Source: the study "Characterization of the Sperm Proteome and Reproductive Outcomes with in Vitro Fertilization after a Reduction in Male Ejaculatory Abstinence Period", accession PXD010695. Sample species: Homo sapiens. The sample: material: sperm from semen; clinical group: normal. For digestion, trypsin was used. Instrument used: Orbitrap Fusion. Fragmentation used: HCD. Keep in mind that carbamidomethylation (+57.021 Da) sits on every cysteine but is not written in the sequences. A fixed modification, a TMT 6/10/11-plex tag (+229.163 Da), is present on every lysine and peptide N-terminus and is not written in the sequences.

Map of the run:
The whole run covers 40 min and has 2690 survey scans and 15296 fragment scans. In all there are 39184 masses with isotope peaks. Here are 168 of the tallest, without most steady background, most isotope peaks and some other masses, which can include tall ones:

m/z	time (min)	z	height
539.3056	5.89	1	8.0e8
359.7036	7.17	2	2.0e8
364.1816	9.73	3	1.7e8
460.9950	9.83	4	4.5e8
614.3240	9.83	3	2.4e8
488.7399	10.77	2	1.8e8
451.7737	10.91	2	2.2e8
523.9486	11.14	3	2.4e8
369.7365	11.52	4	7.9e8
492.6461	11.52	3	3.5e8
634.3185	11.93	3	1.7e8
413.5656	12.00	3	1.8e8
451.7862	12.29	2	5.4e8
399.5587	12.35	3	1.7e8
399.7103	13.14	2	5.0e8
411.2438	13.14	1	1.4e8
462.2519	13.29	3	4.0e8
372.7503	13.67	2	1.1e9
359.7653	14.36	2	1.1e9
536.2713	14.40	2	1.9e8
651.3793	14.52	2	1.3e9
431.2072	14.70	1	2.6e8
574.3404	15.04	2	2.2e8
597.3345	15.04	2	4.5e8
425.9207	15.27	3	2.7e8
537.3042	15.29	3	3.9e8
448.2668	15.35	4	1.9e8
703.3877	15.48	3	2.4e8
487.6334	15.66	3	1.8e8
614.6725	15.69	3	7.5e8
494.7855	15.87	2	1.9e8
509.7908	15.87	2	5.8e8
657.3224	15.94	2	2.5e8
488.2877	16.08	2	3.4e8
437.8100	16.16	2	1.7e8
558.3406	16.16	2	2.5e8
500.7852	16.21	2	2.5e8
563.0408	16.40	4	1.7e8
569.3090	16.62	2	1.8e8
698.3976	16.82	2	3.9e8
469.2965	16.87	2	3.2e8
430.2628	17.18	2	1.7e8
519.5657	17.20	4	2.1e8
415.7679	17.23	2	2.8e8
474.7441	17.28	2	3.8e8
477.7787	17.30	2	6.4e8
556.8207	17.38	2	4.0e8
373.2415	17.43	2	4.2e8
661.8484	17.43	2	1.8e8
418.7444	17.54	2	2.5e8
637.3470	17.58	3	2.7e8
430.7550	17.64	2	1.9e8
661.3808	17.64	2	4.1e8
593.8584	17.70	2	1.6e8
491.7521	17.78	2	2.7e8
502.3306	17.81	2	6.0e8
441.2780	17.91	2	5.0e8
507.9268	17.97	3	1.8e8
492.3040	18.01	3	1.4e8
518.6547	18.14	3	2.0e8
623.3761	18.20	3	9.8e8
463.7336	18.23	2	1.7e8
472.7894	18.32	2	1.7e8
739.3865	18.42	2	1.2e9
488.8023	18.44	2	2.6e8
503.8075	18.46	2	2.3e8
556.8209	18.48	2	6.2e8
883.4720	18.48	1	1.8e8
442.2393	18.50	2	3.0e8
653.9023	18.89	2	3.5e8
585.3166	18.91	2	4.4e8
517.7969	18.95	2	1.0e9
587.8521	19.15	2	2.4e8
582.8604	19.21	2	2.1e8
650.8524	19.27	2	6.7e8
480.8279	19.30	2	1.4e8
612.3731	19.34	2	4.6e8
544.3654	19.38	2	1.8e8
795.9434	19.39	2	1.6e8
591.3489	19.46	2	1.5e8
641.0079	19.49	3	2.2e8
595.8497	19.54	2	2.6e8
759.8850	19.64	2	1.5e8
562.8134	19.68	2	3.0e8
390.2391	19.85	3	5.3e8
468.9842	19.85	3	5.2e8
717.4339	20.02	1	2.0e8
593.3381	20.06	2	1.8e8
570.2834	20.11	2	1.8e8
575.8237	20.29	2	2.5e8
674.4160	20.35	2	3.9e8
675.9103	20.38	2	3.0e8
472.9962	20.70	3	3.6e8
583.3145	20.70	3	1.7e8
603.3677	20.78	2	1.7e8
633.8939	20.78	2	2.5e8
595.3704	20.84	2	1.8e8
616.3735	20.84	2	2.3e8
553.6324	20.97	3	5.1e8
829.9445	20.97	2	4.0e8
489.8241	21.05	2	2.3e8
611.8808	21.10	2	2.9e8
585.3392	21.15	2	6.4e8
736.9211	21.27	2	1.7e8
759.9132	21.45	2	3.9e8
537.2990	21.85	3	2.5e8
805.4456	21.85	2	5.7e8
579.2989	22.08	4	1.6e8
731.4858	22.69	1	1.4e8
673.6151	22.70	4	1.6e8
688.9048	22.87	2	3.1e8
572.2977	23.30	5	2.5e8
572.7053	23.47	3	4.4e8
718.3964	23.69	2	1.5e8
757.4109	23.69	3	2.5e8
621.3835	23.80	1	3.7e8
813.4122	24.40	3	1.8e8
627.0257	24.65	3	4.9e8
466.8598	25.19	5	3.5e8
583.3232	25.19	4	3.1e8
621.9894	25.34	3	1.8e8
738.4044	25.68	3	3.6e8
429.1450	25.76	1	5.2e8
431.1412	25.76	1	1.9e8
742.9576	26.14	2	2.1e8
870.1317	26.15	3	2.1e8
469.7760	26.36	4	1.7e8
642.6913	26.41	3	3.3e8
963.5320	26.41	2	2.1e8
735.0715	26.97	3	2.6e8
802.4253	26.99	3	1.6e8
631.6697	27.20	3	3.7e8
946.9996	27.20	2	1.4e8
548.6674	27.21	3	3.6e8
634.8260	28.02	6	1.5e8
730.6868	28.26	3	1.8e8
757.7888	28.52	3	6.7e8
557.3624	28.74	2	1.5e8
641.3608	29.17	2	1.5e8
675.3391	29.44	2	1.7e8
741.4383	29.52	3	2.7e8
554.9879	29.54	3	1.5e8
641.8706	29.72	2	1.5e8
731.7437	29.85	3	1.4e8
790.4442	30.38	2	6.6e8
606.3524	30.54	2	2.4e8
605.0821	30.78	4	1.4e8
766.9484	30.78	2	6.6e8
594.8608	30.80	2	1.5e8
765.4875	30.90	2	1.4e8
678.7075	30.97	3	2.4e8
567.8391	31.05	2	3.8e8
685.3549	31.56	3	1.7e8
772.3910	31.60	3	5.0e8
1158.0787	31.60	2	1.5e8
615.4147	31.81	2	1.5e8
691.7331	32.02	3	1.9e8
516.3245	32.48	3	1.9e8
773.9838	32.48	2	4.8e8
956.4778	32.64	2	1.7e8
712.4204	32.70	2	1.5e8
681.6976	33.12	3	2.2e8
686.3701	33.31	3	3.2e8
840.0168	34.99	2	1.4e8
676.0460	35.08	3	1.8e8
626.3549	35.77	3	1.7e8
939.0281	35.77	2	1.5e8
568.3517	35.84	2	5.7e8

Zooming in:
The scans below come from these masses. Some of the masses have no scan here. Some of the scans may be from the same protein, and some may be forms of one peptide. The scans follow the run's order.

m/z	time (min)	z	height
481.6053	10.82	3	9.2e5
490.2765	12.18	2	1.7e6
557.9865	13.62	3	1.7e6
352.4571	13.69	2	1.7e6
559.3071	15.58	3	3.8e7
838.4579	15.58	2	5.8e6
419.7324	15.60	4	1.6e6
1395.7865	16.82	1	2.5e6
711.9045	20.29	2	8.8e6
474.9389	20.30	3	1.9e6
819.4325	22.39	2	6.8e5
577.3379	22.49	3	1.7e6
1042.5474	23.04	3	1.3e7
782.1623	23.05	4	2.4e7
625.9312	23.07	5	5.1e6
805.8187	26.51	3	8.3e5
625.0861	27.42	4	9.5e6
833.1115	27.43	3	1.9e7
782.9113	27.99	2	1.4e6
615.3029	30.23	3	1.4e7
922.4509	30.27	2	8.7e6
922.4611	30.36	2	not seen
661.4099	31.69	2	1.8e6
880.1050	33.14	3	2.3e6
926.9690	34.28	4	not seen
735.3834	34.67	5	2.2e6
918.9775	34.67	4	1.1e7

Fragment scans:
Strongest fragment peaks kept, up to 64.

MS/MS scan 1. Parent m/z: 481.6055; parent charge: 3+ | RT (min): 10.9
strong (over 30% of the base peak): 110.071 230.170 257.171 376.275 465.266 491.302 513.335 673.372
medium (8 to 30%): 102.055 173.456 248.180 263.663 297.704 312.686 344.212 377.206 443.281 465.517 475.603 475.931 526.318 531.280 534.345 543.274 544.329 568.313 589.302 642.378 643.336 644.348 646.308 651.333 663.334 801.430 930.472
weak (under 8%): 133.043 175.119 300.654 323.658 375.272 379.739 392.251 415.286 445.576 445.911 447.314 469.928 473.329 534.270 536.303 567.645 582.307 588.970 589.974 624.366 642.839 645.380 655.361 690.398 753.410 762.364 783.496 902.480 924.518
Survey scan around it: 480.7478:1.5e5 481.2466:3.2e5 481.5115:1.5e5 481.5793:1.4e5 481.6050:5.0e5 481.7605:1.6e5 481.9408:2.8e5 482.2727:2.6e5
Assigned peaks:
y1 376.275
y2 513.335
y2++ 257.171
y3 642.378
b1 344.212
b2 443.281
b3 544.329
b4 673.372
b5 801.430
b6 930.472
b7++ 534.270
y3-H2O 624.366
y3-H2O++ 312.686
y4-NH3 753.410
y4-NH3++ 377.206
b3-H2O 526.318
b4-H2O 655.361
a2 415.286
a4 645.380
a6 902.480
p-H2O+++ 475.603
p-NH3+++ 475.931
imm E 102.055
imm H 110.071
cleaved tag 230.170
Rank 1: NVTEQEHK
Probability correct: 99%
Source protein: Zinc finger ZZ-type and EF-hand domain-containing protein 1 (ZZEF1, O43149)

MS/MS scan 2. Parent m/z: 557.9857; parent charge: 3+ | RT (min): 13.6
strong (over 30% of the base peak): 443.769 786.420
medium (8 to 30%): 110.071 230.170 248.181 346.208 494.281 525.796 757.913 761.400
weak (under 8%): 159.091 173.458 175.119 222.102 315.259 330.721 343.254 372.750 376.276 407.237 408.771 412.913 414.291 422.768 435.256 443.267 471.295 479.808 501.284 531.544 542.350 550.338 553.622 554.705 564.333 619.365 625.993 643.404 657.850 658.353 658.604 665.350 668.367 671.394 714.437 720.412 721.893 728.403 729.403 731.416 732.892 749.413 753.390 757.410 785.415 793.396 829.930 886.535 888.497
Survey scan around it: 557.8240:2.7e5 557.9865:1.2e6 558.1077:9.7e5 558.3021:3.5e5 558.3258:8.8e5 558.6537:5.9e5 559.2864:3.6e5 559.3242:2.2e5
Assigned peaks:
y1 175.119
y3++ 330.721
y5 886.535
y5++ 443.769
y6++ 501.284
y9++ 665.350
b1 343.254
b2 414.291
b3 542.350
b4 671.394
b5 786.420
b9++ 749.413
y3-NH3 643.404
y5-NH3++ 435.256
a1 315.259
cleaved tag 230.170
Rank 1: IAQEDPEKQR
Probability correct: 99%
Source protein: Zinc finger ZZ-type and EF-hand domain-containing protein 1 (ZZEF1, O43149)

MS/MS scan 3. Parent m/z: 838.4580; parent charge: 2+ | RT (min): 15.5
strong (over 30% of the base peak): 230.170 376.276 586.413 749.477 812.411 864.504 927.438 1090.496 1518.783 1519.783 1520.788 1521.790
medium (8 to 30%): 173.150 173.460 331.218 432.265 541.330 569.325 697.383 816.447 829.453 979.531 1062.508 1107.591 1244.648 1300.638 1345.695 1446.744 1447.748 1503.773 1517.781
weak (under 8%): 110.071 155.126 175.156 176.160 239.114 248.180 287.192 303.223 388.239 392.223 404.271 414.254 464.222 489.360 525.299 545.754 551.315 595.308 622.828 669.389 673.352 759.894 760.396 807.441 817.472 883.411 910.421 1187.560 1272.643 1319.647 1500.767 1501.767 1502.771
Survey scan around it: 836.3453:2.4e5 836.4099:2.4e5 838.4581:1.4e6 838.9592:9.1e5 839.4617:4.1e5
Assigned peaks:
y1 376.276
y2 489.360
y3 586.413
y4 749.477
y5 864.504
y6 979.531
y7 1107.591
y8 1244.648
y8++ 622.828
y9 1345.695
y9++ 673.352
b1 331.218
b2 432.265
b3 569.325
b4 697.383
b5 812.411
b6 927.438
b6++ 464.222
b7 1090.496
b7++ 545.754
b8 1187.560
b9 1300.638
b2-H2O 414.254
b3-H2O 551.315
a1 303.223
a2 404.271
a3 541.330
a4 669.389
a7 1062.508
a9 1272.643
p-H2O++ 829.453
int(TH) 239.114
imm H 110.071
cleaved tag 230.170
Rank 1: TTHQDDYPIK
Probability correct: 99%
Source protein: Stabilizer of axonemal microtubules 1 (SAXO1, Q8IYX7)

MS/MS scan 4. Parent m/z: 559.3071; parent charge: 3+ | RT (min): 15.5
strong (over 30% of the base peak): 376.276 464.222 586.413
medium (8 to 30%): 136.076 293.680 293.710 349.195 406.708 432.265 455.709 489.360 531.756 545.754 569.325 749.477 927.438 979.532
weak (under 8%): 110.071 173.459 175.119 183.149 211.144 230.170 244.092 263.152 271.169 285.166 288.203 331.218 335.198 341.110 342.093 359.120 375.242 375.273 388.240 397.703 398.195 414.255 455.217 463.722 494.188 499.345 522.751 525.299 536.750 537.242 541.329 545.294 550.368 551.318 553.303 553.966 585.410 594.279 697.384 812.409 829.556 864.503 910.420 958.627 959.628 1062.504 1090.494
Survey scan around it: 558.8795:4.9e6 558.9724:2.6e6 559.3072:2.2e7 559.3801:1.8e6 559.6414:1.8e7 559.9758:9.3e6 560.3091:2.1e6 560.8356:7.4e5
Same neutral mass as scan 3, in a different charge state and at about the same time. Recurring here: scan 3's b7, b7++, y1, y2, y3, y4, y5 and y6.
Assigned peaks:
y1 376.276
y2 489.360
y3 586.413
y3++ 293.710
y4 749.477
y4++ 375.242
y5 864.503
y6 979.532
b1 331.218
b2 432.265
b3 569.325
b3++ 285.166
b4 697.384
b4++ 349.195
b5 812.409
b5++ 406.708
b6 927.438
b6++ 464.222
b7 1090.494
b7++ 545.754
b8++ 594.279
y7-H2O++ 545.294
b2-H2O 414.255
b3-H2O 551.318
b5-H2O++ 397.703
b5-NH3++ 398.195
b6-H2O++ 455.217
b6-NH3++ 455.709
b7-H2O++ 536.750
b7-NH3++ 537.242
a3 541.329
a7 1062.504
p-H2O+++ 553.303
int(PI-CO) 183.149
int(PI) 211.144
int(QD) 244.092
int(QDD) 359.120
imm H 110.071
imm Y 136.076
cleaved tag 230.170
Rank 1: TTHQDDYPIK
Probability correct: 99%
Source protein: Stabilizer of axonemal microtubules 1 (SAXO1, Q8IYX7)

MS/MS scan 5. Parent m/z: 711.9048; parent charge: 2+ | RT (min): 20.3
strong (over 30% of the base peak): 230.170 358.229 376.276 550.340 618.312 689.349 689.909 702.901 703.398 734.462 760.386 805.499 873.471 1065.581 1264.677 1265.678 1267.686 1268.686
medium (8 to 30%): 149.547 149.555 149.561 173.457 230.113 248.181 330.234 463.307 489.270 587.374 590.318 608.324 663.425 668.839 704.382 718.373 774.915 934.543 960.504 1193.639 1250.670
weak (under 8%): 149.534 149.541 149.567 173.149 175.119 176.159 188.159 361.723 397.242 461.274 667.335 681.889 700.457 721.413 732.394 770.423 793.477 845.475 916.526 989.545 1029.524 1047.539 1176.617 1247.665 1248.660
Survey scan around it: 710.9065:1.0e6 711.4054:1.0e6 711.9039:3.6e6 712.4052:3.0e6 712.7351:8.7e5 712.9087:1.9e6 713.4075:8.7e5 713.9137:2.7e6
Assigned peaks:
y1 376.276
y2 463.307
y3 550.340
y4 663.425
y5 734.462
y6 805.499
y7 934.543
y8 1065.581
b1 358.229
b2 489.270
b3 618.312
b4 689.349
b5 760.386
b6 873.471
b7 960.504
b8 1047.539
y7-H2O 916.526
b8-H2O 1029.524
a1 330.234
a2 461.274
a3 590.318
a5 732.394
a6 845.475
p-H2O++ 702.901
p-NH3++ 703.398
cleaved tag 230.170
Rank 1: QMEAALSSK
Probability correct: 99%
Source protein: Mitochondrial peptide methionine sulfoxide reductase (MSRA, Q9UJ68)

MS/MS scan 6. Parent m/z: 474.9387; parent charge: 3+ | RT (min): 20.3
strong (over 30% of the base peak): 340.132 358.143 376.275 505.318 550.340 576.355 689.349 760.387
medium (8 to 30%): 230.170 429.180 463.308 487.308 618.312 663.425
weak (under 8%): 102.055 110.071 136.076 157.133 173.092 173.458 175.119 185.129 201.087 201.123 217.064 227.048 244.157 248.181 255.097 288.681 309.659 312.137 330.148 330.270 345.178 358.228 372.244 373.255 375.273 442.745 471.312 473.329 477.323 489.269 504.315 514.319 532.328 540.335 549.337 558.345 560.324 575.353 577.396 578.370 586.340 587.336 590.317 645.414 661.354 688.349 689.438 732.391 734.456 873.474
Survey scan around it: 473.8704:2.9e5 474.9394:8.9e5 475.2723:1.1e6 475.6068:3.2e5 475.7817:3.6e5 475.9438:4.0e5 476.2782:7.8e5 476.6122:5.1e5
The same neutral mass as scan 5, at another charge and at about the same time. Recurring here: scan 5's b4, b5, b6, y1, y2, y3, y4 and y5.
Assigned peaks:
y1 376.275
y2 463.308
y3 550.340
y4 663.425
y5 734.456
b1 358.228
b2 489.269
b3 618.312
b4 689.349
b5 760.387
b6 873.474
y3-H2O 532.328
y4-H2O 645.414
a3 590.317
a4 661.354
a5 732.391
int(AL-CO) 157.133
int(EA-CO) 173.092
int(AL) 185.129
int(EA) 201.087
int(LS) 201.123
imm E 102.055
cleaved tag 230.170
Rank 1: QMEAALSSK
Probability correct: 99%
Source protein: Mitochondrial peptide methionine sulfoxide reductase (MSRA, Q9UJ68)

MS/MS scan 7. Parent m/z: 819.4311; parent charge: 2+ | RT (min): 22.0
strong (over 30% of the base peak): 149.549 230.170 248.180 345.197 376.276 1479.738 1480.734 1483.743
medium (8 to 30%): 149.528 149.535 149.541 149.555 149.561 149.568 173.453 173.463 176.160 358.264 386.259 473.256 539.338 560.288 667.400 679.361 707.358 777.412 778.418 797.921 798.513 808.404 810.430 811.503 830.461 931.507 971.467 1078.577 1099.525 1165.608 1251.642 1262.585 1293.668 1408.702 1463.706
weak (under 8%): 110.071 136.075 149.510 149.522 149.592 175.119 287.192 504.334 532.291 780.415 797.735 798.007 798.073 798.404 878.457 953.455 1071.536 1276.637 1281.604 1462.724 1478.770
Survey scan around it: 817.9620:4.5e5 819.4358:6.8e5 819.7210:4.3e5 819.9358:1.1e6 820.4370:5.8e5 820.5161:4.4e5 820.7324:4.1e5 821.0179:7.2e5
Assigned peaks:
y1 376.276
y2 539.338
y3 667.400
y4 830.461
y5 931.507
y6 1078.577
y7 1165.608
y8 1293.668
b1 345.197
b2 473.256
b3 560.288
b4 707.358
b5 808.404
b6 971.467
b7 1099.525
b8 1262.585
y1-H2O 358.264
y8-NH3 1276.637
b6-H2O 953.455
a3 532.291
a4 679.361
a7 1071.536
p-H2O++ 810.430
imm Y 136.075
cleaved tag 230.170
Rank 1: DQSFTYQYK
Probability correct: 99%
Source protein: Elongator complex protein 6 (ELP6, Q0PNE2)

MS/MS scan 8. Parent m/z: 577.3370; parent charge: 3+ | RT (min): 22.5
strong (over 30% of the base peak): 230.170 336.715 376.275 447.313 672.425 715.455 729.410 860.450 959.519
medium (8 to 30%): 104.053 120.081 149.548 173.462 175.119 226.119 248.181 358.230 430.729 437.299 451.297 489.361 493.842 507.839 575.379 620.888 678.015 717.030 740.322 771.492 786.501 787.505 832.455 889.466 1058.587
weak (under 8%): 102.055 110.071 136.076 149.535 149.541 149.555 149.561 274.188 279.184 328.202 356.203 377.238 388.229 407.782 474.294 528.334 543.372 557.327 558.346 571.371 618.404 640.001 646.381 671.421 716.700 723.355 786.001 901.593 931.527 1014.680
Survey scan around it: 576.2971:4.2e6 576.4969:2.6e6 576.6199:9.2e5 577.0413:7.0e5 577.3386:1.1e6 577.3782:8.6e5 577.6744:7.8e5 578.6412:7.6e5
Assigned peaks:
y1 376.275
y2 447.313
y4 672.425
y4++ 336.715
y5 771.492
b1 358.230
b3 528.334
b5 729.410
b6 860.450
b7 959.519
b8 1058.587
y3-NH3 558.346
y4-NH3++ 328.202
a6 832.455
a7 931.527
int(PQ) 226.119
imm M 104.053
cleaved tag 230.170
Rank 1: QLGSNMVVPQAK
Probability correct: 99%
Source protein: Zinc finger ZZ-type and EF-hand domain-containing protein 1 (ZZEF1, O43149)

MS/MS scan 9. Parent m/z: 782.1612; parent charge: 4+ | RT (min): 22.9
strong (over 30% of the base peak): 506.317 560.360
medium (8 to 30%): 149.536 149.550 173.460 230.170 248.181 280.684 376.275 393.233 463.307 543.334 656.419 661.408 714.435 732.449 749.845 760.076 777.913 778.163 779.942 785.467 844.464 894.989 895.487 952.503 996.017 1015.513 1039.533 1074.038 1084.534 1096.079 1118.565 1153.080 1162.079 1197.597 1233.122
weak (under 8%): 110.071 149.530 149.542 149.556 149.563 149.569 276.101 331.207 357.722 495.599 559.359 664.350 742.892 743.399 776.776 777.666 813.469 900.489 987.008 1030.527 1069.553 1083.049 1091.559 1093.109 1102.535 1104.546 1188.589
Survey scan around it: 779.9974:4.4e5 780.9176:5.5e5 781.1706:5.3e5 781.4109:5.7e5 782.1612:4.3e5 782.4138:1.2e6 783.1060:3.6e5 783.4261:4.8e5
Assigned peaks:
y1 376.275
y2 463.307
y3 560.360
y3++ 280.684
y4 661.408
y4++ 331.207
y5 732.449
b3 543.334
b4 656.419
b5 785.467
b6 900.489
b7 1015.513
b8 1102.535
b10++ 779.942
b11++ 844.464
b12++ 894.989
b13++ 952.503
b14++ 996.017
b15++ 1039.533
b16++ 1083.049
b17++ 1118.565
b18++ 1162.079
b19++ 1197.597
b20++ 1233.122
y5-H2O 714.435
y5-H2O++ 357.722
b8-H2O 1084.534
b14-H2O++ 987.008
b15-H2O++ 1030.527
b16-H2O++ 1074.038
b18-H2O++ 1153.080
b19-H2O++ 1188.589
p-H2O++++ 777.666
p-NH3++++ 777.913
cleaved tag 230.170
p-NH3++++ 13C 778.163
b12++ 13C 895.487
Rank 1: LEAIEDDSVKETDSSSASAATPSK
Probability correct: 99%
Source protein: Ubiquitin carboxyl-terminal hydrolase 14 (USP14, P54578)

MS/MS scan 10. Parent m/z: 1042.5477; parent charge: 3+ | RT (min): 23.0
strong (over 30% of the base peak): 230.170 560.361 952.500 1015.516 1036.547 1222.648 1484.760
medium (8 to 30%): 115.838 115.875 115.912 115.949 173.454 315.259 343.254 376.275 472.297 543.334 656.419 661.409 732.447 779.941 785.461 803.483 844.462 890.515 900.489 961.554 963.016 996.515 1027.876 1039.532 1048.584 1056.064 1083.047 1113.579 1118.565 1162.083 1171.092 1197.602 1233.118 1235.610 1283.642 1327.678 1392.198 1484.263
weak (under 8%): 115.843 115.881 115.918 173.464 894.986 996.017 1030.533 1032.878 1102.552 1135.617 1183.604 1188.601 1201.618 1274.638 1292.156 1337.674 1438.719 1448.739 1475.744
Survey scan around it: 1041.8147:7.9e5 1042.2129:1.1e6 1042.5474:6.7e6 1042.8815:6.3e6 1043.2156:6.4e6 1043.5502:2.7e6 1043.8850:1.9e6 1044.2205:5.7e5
Same neutral mass as scan 9, in a different charge state and at about the same time. Shared peaks include that scan's b17++, b18++, b19++, b20++, y1, y3, y4 and y5.
Assigned peaks:
y1 376.275
y3 560.361
y4 661.409
y5 732.447
y6 803.483
y7 890.515
y8 961.554
y9 1048.584
y10 1135.617
y11 1222.648
y12 1337.674
y13 1438.719
y15++ 963.016
y17++ 1056.064
y18++ 1113.579
y19++ 1171.092
y20++ 1235.610
y21++ 1292.156
y22++ 1327.678
y23++ 1392.198
b1 343.254
b2 472.297
b3 543.334
b4 656.419
b5 785.461
b6 900.489
b7 1015.516
b8 1102.552
b9 1201.618
b10++ 779.941
b11++ 844.462
b12++ 894.986
b13++ 952.500
b14++ 996.017
b15++ 1039.532
b16++ 1083.047
b17++ 1118.565
b18++ 1162.083
b19++ 1197.602
b20++ 1233.118
b21++ 1283.642
b9-H2O 1183.604
b15-H2O++ 1030.533
b19-H2O++ 1188.601
b21-H2O++ 1274.638
a1 315.259
p-H2O+++ 1036.547
cleaved tag 230.170
b14++ 13C 996.515
Rank 1: LEAIEDDSVKETDSSSASAATPSK
Probability correct: 99%
Source protein: Ubiquitin carboxyl-terminal hydrolase 14 (USP14, P54578)

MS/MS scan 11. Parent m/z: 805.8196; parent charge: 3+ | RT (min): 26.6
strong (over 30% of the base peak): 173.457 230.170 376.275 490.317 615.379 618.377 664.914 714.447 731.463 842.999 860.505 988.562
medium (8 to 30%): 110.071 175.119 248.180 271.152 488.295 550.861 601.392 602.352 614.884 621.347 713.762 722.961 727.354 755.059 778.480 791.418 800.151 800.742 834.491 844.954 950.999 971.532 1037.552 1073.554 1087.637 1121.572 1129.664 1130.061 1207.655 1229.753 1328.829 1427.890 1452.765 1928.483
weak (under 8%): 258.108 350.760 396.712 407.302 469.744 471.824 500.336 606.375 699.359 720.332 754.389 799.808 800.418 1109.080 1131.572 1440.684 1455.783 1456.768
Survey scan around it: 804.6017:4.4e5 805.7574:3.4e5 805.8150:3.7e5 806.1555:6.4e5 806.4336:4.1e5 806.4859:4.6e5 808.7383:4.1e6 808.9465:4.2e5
Assigned peaks:
y1 376.275
y2 490.317
y3 618.377
y4 731.463
y5 860.505
y6 988.562
y7 1087.637
b2++ 350.760
b3++ 407.302
b4++ 471.824
b5++ 500.336
b6++ 550.861
b7 1229.753
b7++ 615.379
b8 1328.829
b8++ 664.914
b9 1427.890
b9++ 714.447
b10++ 778.480
b11++ 842.999
y6-NH3 971.532
b7-H2O++ 606.375
b11-NH3++ 834.491
p-NH3+++ 800.151
int(QE) 258.108
cleaved tag 230.170
Rank 1: KIIEGTEVVQEIQNK
Probability correct: 99%
Source protein: Phosphoinositide 3-kinase regulatory subunit 4 (PIK3R4, Q99570)

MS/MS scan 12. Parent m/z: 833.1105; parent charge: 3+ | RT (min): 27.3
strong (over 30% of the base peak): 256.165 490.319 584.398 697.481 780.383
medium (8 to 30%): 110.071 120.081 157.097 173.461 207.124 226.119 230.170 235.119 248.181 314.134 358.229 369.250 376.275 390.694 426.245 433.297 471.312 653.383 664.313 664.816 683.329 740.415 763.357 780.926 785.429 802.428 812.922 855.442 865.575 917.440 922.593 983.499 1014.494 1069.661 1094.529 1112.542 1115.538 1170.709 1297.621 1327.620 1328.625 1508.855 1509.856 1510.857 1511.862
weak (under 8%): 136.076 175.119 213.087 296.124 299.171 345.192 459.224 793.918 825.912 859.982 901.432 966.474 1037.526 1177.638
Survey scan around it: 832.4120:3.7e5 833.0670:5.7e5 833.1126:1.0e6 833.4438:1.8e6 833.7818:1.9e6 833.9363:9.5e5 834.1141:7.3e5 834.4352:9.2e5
Assigned peaks:
y1 175.119
y4 426.245
y6 683.329
y7 780.383
y7++ 390.694
y8 917.440
y8++ 459.224
y9 1014.494
y10 1115.538
y12 1327.620
y12++ 664.313
b1 358.229
b2 471.312
b3 584.398
b4 697.481
b6 865.575
b7 922.593
b8 1069.661
b9 1170.709
y7-NH3 763.357
int(PH-CO) 207.124
int(PD) 213.087
int(PAG) 226.119
int(PH) 235.119
int(TPD-H2O) 296.124
int(TPD) 314.134
imm H 110.071
imm F 120.081
cleaved tag 230.170
y12++ 13C 664.816
y12 13C 1328.625
Rank 1: QILLPAGFTPDTPHPPCPPGR
Probability correct: 99%
Source protein: Ciliary microtubule inner protein 2A (CIMIP2A, Q6J272)

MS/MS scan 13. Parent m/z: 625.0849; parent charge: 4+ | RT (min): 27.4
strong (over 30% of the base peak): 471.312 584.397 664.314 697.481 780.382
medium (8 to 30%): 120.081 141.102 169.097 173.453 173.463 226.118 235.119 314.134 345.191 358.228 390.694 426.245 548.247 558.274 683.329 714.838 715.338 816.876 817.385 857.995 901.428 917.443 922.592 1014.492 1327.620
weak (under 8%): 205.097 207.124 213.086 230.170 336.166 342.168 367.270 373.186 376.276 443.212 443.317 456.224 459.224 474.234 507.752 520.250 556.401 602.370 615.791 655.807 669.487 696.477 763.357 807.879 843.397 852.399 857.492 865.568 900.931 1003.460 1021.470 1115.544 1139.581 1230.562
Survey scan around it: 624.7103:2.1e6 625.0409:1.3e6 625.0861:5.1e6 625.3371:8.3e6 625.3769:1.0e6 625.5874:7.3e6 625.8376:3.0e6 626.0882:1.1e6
The same neutral mass as scan 12, in a different charge state and at about the same time. Shared peaks include that scan's y7, y7++, y8, y8++, y9, y10, y12 and y12++.
Assigned peaks:
y4 426.245
y6 683.329
y6++ 342.168
y7 780.382
y7++ 390.694
y8 917.443
y8++ 459.224
y9 1014.492
y9++ 507.752
y10 1115.544
y10++ 558.274
y11 1230.562
y11++ 615.791
y12 1327.620
y12++ 664.314
y12+++ 443.212
y13++ 714.838
y15++ 816.876
y16++ 852.399
y17++ 900.931
b1 358.228
b2 471.312
b3 584.397
b4 697.481
b6 865.568
b7 922.592
y7-NH3 763.357
y12-NH3++ 655.807
y15-H2O++ 807.879
y16-H2O++ 843.397
a2 443.317
a3 556.401
a4 669.487
int(PA-CO) 141.102
int(PA) 169.097
int(GF) 205.097
int(PH-CO) 207.124
int(PD) 213.086
int(PAG) 226.118
int(PH) 235.119
int(TPD) 314.134
int(TPH) 336.166
int(PAGF) 373.186
int(PAGFT) 474.234
int(PDTPH) 548.247
imm F 120.081
cleaved tag 230.170
y13++ 13C 715.338
y15++ 13C 817.385
y17++ 13C 901.428
Rank 1: QILLPAGFTPDTPHPPCPPGR
Probability correct: 99%
Source protein: Ciliary microtubule inner protein 2A (CIMIP2A, Q6J272)

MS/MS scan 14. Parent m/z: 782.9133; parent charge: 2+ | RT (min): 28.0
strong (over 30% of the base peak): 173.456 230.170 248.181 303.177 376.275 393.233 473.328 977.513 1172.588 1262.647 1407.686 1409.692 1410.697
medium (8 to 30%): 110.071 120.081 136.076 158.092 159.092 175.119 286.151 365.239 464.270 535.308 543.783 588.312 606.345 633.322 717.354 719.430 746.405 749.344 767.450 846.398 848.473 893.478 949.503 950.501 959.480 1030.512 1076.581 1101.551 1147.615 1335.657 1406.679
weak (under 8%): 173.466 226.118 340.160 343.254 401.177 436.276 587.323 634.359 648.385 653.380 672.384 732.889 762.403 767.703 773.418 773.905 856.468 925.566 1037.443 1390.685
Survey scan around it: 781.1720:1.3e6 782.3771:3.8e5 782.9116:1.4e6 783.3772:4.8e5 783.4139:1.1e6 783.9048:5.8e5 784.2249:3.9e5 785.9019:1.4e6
Assigned peaks:
y1 175.119
y3 303.177
y6 588.312
y7 717.354
y8 846.398
y9 959.480
y10 1030.512
y11 1101.551
y12 1172.588
b1 393.233
b2 464.270
b3 535.308
b4 606.345
b5 719.430
b6 848.473
b7 977.513
b8 1076.581
b9 1147.615
b10 1262.647
y1-NH3 158.092
y3-NH3 286.151
y4-NH3 401.177
a1 365.239
a2 436.276
p-H2O++ 773.905
imm Y 136.076
cleaved tag 230.170
Rank 1: YAAALEEVADGAR
Probability correct: 99%
Source protein: Protein DGCR6L (DGCR6L, Q9BY27)

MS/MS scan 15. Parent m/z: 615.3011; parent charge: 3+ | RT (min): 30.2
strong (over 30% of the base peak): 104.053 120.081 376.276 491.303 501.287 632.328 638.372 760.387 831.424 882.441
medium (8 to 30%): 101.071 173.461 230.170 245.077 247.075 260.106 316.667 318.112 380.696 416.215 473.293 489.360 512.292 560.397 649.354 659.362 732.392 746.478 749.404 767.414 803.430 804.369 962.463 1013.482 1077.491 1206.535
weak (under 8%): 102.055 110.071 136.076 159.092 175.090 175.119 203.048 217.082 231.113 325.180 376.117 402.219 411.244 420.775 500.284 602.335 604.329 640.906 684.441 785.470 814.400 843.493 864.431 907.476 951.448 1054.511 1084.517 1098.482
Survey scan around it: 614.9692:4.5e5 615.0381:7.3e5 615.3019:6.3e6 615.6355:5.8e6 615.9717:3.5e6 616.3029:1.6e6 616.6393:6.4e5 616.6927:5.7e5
Assigned peaks:
y1 376.276
y2 491.303
y3 638.372
y4 767.414
y5 882.441
y6 1013.482
y7 1084.517
b2 402.219
b3 501.287
b4 632.328
b5 760.387
b6 831.424
b7 962.463
b8 1077.491
b9 1206.535
y4-H2O 749.404
y5-H2O 864.431
b6-NH3 814.400
a3 473.293
a4 604.329
a5 732.392
a6 803.430
int(DE-CO) 217.082
int(DE) 245.077
int(MD) 247.075
int(MQ) 260.106
int(AMD) 318.112
int(MDE) 376.117
imm Q 101.071
imm E 102.055
imm M 104.053
imm F 120.081
cleaved tag 230.170
Rank 1: DGVMQAMDEFDK
Probability correct: 99%
Source protein: Ciliary microtubule inner protein 2A (CIMIP2A, Q6J272)

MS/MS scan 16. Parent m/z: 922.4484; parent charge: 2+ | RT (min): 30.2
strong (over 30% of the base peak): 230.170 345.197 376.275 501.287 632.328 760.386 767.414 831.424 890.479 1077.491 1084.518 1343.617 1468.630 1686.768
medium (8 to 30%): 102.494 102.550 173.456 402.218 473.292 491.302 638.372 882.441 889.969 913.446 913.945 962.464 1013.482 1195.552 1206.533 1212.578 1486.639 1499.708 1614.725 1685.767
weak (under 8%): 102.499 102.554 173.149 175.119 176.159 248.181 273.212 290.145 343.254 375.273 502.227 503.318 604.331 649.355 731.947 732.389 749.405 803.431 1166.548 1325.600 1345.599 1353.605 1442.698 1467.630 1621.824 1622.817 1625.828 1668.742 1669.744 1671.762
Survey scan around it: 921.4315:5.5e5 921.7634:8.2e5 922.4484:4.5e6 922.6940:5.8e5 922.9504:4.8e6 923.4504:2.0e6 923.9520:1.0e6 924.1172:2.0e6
Same neutral mass as scan 15, in a different charge state and at about the same time. The peaks in common include scan 15's b9, y1, y2, y3, y4, y5, y6 and y7.
Assigned peaks:
y1 376.275
y2 491.302
y3 638.372
y4 767.414
y5 882.441
y6 1013.482
y7 1084.518
y8 1212.578
y9 1343.617
y10 1442.698
y11 1499.708
b1 345.197
b2 402.218
b3 501.287
b4 632.328
b5 760.386
b6 831.424
b7 962.464
b8 1077.491
b9 1206.533
b10 1353.605
b11 1468.630
y4-H2O 749.405
y8-NH3 1195.552
y9-H2O 1325.600
a3 473.292
a4 604.331
a5 732.389
a6 803.431
p-H2O++ 913.446
p-NH3++ 913.945
cleaved tag 230.170
Rank 1: DGVMQAMDEFDK
Probability correct: 99%
Source protein: Ciliary microtubule inner protein 2A (CIMIP2A, Q6J272)

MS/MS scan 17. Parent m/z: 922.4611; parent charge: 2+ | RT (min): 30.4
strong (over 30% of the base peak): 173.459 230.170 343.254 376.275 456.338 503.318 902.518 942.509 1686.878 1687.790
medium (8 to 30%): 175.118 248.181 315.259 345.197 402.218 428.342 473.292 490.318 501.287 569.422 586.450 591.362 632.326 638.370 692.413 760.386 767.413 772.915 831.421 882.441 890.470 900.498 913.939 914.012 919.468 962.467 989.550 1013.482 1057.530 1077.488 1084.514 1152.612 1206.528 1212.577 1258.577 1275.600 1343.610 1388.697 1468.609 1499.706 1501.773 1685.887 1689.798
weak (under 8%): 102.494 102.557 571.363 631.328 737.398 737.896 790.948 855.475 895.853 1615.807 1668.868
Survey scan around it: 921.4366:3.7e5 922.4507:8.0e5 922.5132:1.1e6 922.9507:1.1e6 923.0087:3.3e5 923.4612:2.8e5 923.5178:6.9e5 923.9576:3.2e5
Same precursor as scan 16 and at about the same time. Recurring here: that scan's y3, y4, y5, y6, y7, y8, y9 and y11.
Assigned peaks:
y1 376.275
y3 638.370
y4 767.413
y5 882.441
y6 1013.482
y7 1084.514
y8 1212.577
y9 1343.610
y11 1499.706
b1 345.197
b2 402.218
b3 501.287
b4 632.326
b5 760.386
b6 831.421
b7 962.467
b8 1077.488
b9 1206.528
a3 473.292
p-NH3++ 913.939
cleaved tag 230.170
Rank 1: DGVMQAMDEFDK
Probability correct: 90%
Source protein: Ciliary microtubule inner protein 2A (CIMIP2A, Q6J272)

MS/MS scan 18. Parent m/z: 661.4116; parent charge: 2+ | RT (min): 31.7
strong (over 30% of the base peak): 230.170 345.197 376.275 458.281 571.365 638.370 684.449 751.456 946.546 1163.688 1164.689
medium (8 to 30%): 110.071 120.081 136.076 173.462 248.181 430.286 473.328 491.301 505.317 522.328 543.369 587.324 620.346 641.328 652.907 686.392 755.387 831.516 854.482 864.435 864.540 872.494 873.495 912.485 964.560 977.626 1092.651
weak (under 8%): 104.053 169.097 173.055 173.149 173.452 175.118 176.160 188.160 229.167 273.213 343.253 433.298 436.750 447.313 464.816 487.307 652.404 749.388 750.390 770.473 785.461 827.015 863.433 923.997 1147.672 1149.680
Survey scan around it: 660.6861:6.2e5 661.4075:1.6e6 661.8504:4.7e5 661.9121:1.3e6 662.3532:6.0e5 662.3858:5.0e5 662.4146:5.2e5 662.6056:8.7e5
Assigned peaks:
y1 376.275
y2 491.301
y3 638.370
y4 751.456
y5 864.540
y6 977.626
b1 345.197
b2 458.281
b3 571.365
b4 684.449
b5 831.516
b6 946.546
a2 430.286
a3 543.369
p-H2O++ 652.404
imm F 120.081
cleaved tag 230.170
p-H2O++ 13C 652.907
Rank 1: DLIIFDK
Probability correct: 99%
Source protein: Centrosomal protein of 70 kDa (CEP70, Q8NHQ1)

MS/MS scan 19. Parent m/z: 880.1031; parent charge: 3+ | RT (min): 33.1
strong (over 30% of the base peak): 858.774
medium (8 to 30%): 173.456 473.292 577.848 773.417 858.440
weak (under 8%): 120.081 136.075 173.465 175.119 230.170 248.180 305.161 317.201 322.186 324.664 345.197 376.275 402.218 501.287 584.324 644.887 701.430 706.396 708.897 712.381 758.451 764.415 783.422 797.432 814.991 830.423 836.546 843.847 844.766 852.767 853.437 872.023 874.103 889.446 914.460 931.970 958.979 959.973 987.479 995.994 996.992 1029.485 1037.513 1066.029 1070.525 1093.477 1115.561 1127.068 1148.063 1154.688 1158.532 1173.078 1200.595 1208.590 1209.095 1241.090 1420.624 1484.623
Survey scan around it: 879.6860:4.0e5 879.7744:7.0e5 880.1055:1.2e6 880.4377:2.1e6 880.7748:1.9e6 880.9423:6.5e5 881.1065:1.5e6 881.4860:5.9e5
Compared with scan 17, this peptide measures about 794.38 Da heavier. The peaks in common include that scan's b1, b2 and b3.
Assigned peaks:
y1 175.119
y2 322.186
y6 797.432
y7 1154.688
y7++ 577.848
y9++ 708.897
y10++ 773.417
y13++ 931.970
y14++ 995.994
b1 345.197
b2 402.218
b3 501.287
b8 1093.477
b11 1484.623
y2-NH3 305.161
y10-H2O++ 764.415
y14-NH3++ 987.479
b4-CH4SO 584.324
b5-CH4SO 712.381
b6-CH4SO 783.422
b7-CH4SO 914.460
b8-CH4SO 1029.485
b9-CH4SO 1158.532
b11-CH4SO 1420.624
a1 317.201
a3 473.292
p-CH4SO+++ 858.774
p-H2O+++ 874.103
imm F 120.081
cleaved tag 230.170
Rank 1: DGVM[Oxidation]QAMDEFDKSQFLFR
Probability correct: 98%
Source protein: Ciliary microtubule inner protein 2A (CIMIP2A, Q6J272)

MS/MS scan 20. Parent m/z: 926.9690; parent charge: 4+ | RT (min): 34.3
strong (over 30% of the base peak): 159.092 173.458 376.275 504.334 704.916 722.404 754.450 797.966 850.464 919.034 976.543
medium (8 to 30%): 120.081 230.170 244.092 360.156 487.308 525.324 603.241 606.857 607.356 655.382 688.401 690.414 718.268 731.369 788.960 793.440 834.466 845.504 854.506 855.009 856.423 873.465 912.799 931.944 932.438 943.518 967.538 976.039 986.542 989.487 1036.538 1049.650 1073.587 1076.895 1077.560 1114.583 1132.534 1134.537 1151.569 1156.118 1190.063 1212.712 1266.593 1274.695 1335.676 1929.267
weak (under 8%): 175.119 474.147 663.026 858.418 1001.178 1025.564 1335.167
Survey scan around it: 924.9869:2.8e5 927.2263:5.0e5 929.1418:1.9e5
Assigned peaks:
y1 376.275
y2 504.334
y3 722.404
y4 793.440
y5 850.464
y6 1036.538
y7 1151.569
y8 1266.593
b5 1049.650
b5++ 525.324
b6 1212.712
b6++ 606.857
b7++ 655.382
b8++ 704.916
b9++ 754.450
b10++ 797.966
b11++ 854.506
b12++ 919.034
b13++ 976.543
b16++ 1156.118
b19++ 1335.167
y2-NH3 487.308
y7-NH3 1134.537
y18-NH3++ 1190.063
b10-H2O++ 788.960
b11-H2O++ 845.504
b13-H2O++ 967.538
int(DQ) 244.092
int(DPF) 360.156
int(DQDD) 474.147
int(PFDQD) 603.241
int(PFDQDD) 718.268
imm F 120.081
imm W 159.092
cleaved tag 230.170
b6++ 13C 607.356
b11++ 13C 855.009
b19++ 13C 1335.676
Rank 1: SFIKDYPVVSIEDPFDQDDWGAW[Dioxidation]QK
Probability correct: 90%
Source protein: Alpha-enolase (ENO1, P06733)

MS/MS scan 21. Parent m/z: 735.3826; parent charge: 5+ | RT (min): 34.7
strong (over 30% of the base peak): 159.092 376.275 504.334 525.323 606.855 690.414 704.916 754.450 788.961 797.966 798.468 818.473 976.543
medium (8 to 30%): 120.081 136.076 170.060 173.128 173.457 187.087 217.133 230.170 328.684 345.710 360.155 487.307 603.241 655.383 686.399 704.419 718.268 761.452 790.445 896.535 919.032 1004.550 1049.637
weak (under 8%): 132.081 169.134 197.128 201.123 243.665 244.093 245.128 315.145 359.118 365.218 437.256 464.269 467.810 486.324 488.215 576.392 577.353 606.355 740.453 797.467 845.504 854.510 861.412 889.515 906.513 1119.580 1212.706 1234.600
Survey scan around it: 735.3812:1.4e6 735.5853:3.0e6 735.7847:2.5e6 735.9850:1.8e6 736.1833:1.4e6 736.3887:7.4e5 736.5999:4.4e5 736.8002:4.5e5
Relative to scan 20, the neutral mass is about 31.97 Da lighter. The peaks in common include that scan's b8++, b9++, b10++, b11++, b12++, b13++, y1 and y2. Moved by the same mass: scan 20's y4 to 761.452, y6 to 1004.550, y7 to 1119.580, y8 to 1234.600.
Assigned peaks:
y1 376.275
y2 504.334
y3 690.414
y3++ 345.710
y4 761.452
y5 818.473
y6 1004.550
y7 1119.580
y8 1234.600
y12++ 861.412
b2 464.269
b3 577.353
b4++ 467.810
b5 1049.637
b5++ 525.323
b6 1212.706
b6++ 606.855
b7++ 655.383
b8++ 704.916
b9++ 754.450
b10++ 797.966
b11++ 854.510
b12++ 919.032
b13++ 976.543
y2-H2O 486.324
y2-NH3 487.307
b10-H2O++ 788.961
b11-H2O++ 845.504
int(PV-CO) 169.134
int(SI-CO) 173.128
int(PV) 197.128
int(SI) 201.123
int(PF-CO) 217.133
int(DQ) 244.093
int(PF) 245.128
int(WQ) 315.145
int(DQD) 359.118
int(DPF) 360.155
int(PFDQ) 488.215
int(PFDQD) 603.241
int(PFDQDD) 718.268
imm F 120.081
imm Y 136.076
imm W 159.092
cleaved tag 230.170
b10++ 13C 798.468
Rank 1: SFIKDYPVVSIEDPFDQDDWGAWQK
Probability correct: 99%
Source protein: Alpha-enolase (ENO1, P06733)

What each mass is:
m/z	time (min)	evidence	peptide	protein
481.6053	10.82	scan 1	NVTEQEHK	ZZEF1
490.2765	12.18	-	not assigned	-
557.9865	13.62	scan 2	IAQEDPEKQR	ZZEF1
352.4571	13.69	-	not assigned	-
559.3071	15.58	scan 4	TTHQDDYPIK	SAXO1
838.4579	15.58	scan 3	TTHQDDYPIK	SAXO1
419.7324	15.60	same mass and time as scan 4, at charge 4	TTHQDDYPIK	SAXO1
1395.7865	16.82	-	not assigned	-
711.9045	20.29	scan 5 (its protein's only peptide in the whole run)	QMEAALSSK	MSRA (rests on one peptide)
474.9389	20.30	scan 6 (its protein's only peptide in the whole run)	QMEAALSSK	MSRA (rests on one peptide)
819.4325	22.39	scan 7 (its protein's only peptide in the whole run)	DQSFTYQYK	ELP6 (rests on one peptide)
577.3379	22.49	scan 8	QLGSNMVVPQAK	ZZEF1
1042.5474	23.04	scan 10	LEAIEDDSVKETDSSSASAATPSK	USP14
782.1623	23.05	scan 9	LEAIEDDSVKETDSSSASAATPSK	USP14
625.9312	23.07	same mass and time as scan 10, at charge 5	LEAIEDDSVKETDSSSASAATPSK	USP14
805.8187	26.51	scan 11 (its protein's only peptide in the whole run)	KIIEGTEVVQEIQNK	PIK3R4 (rests on one peptide)
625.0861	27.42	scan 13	QILLPAGFTPDTPHPPCPPGR	CIMIP2A
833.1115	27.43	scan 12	QILLPAGFTPDTPHPPCPPGR	CIMIP2A
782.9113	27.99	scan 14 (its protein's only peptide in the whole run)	YAAALEEVADGAR	DGCR6L (rests on one peptide)
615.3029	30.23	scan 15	DGVMQAMDEFDK	CIMIP2A
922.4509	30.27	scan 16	DGVMQAMDEFDK	CIMIP2A
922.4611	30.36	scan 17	DGVMQAMDEFDK	CIMIP2A
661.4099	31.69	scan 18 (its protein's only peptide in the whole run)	DLIIFDK	CEP70 (rests on one peptide)
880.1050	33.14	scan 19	DGVM[Oxidation]QAMDEFDKSQFLFR	CIMIP2A
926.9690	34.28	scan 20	SFIKDYPVVSIEDPFDQDDWGAW[Dioxidation]QK	ENO1
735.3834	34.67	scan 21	SFIKDYPVVSIEDPFDQDDWGAWQK	ENO1
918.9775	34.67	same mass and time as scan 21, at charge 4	SFIKDYPVVSIEDPFDQDDWGAWQK	ENO1

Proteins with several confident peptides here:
- Scans 1, 2 and 8: 3 peptides of Zinc finger ZZ-type and EF-hand domain-containing protein 1 (ZZEF1, O43149). These scans cover residues 883-890, 1229-1240 and 1755-1764 of its 2961 residues.
- Scans 12, 13, 15, 16, 17 and 19: 3 peptides of Ciliary microtubule inner protein 2A (CIMIP2A, Q6J272). These scans cover residues 123-143 and 236-253 of its 317 residues.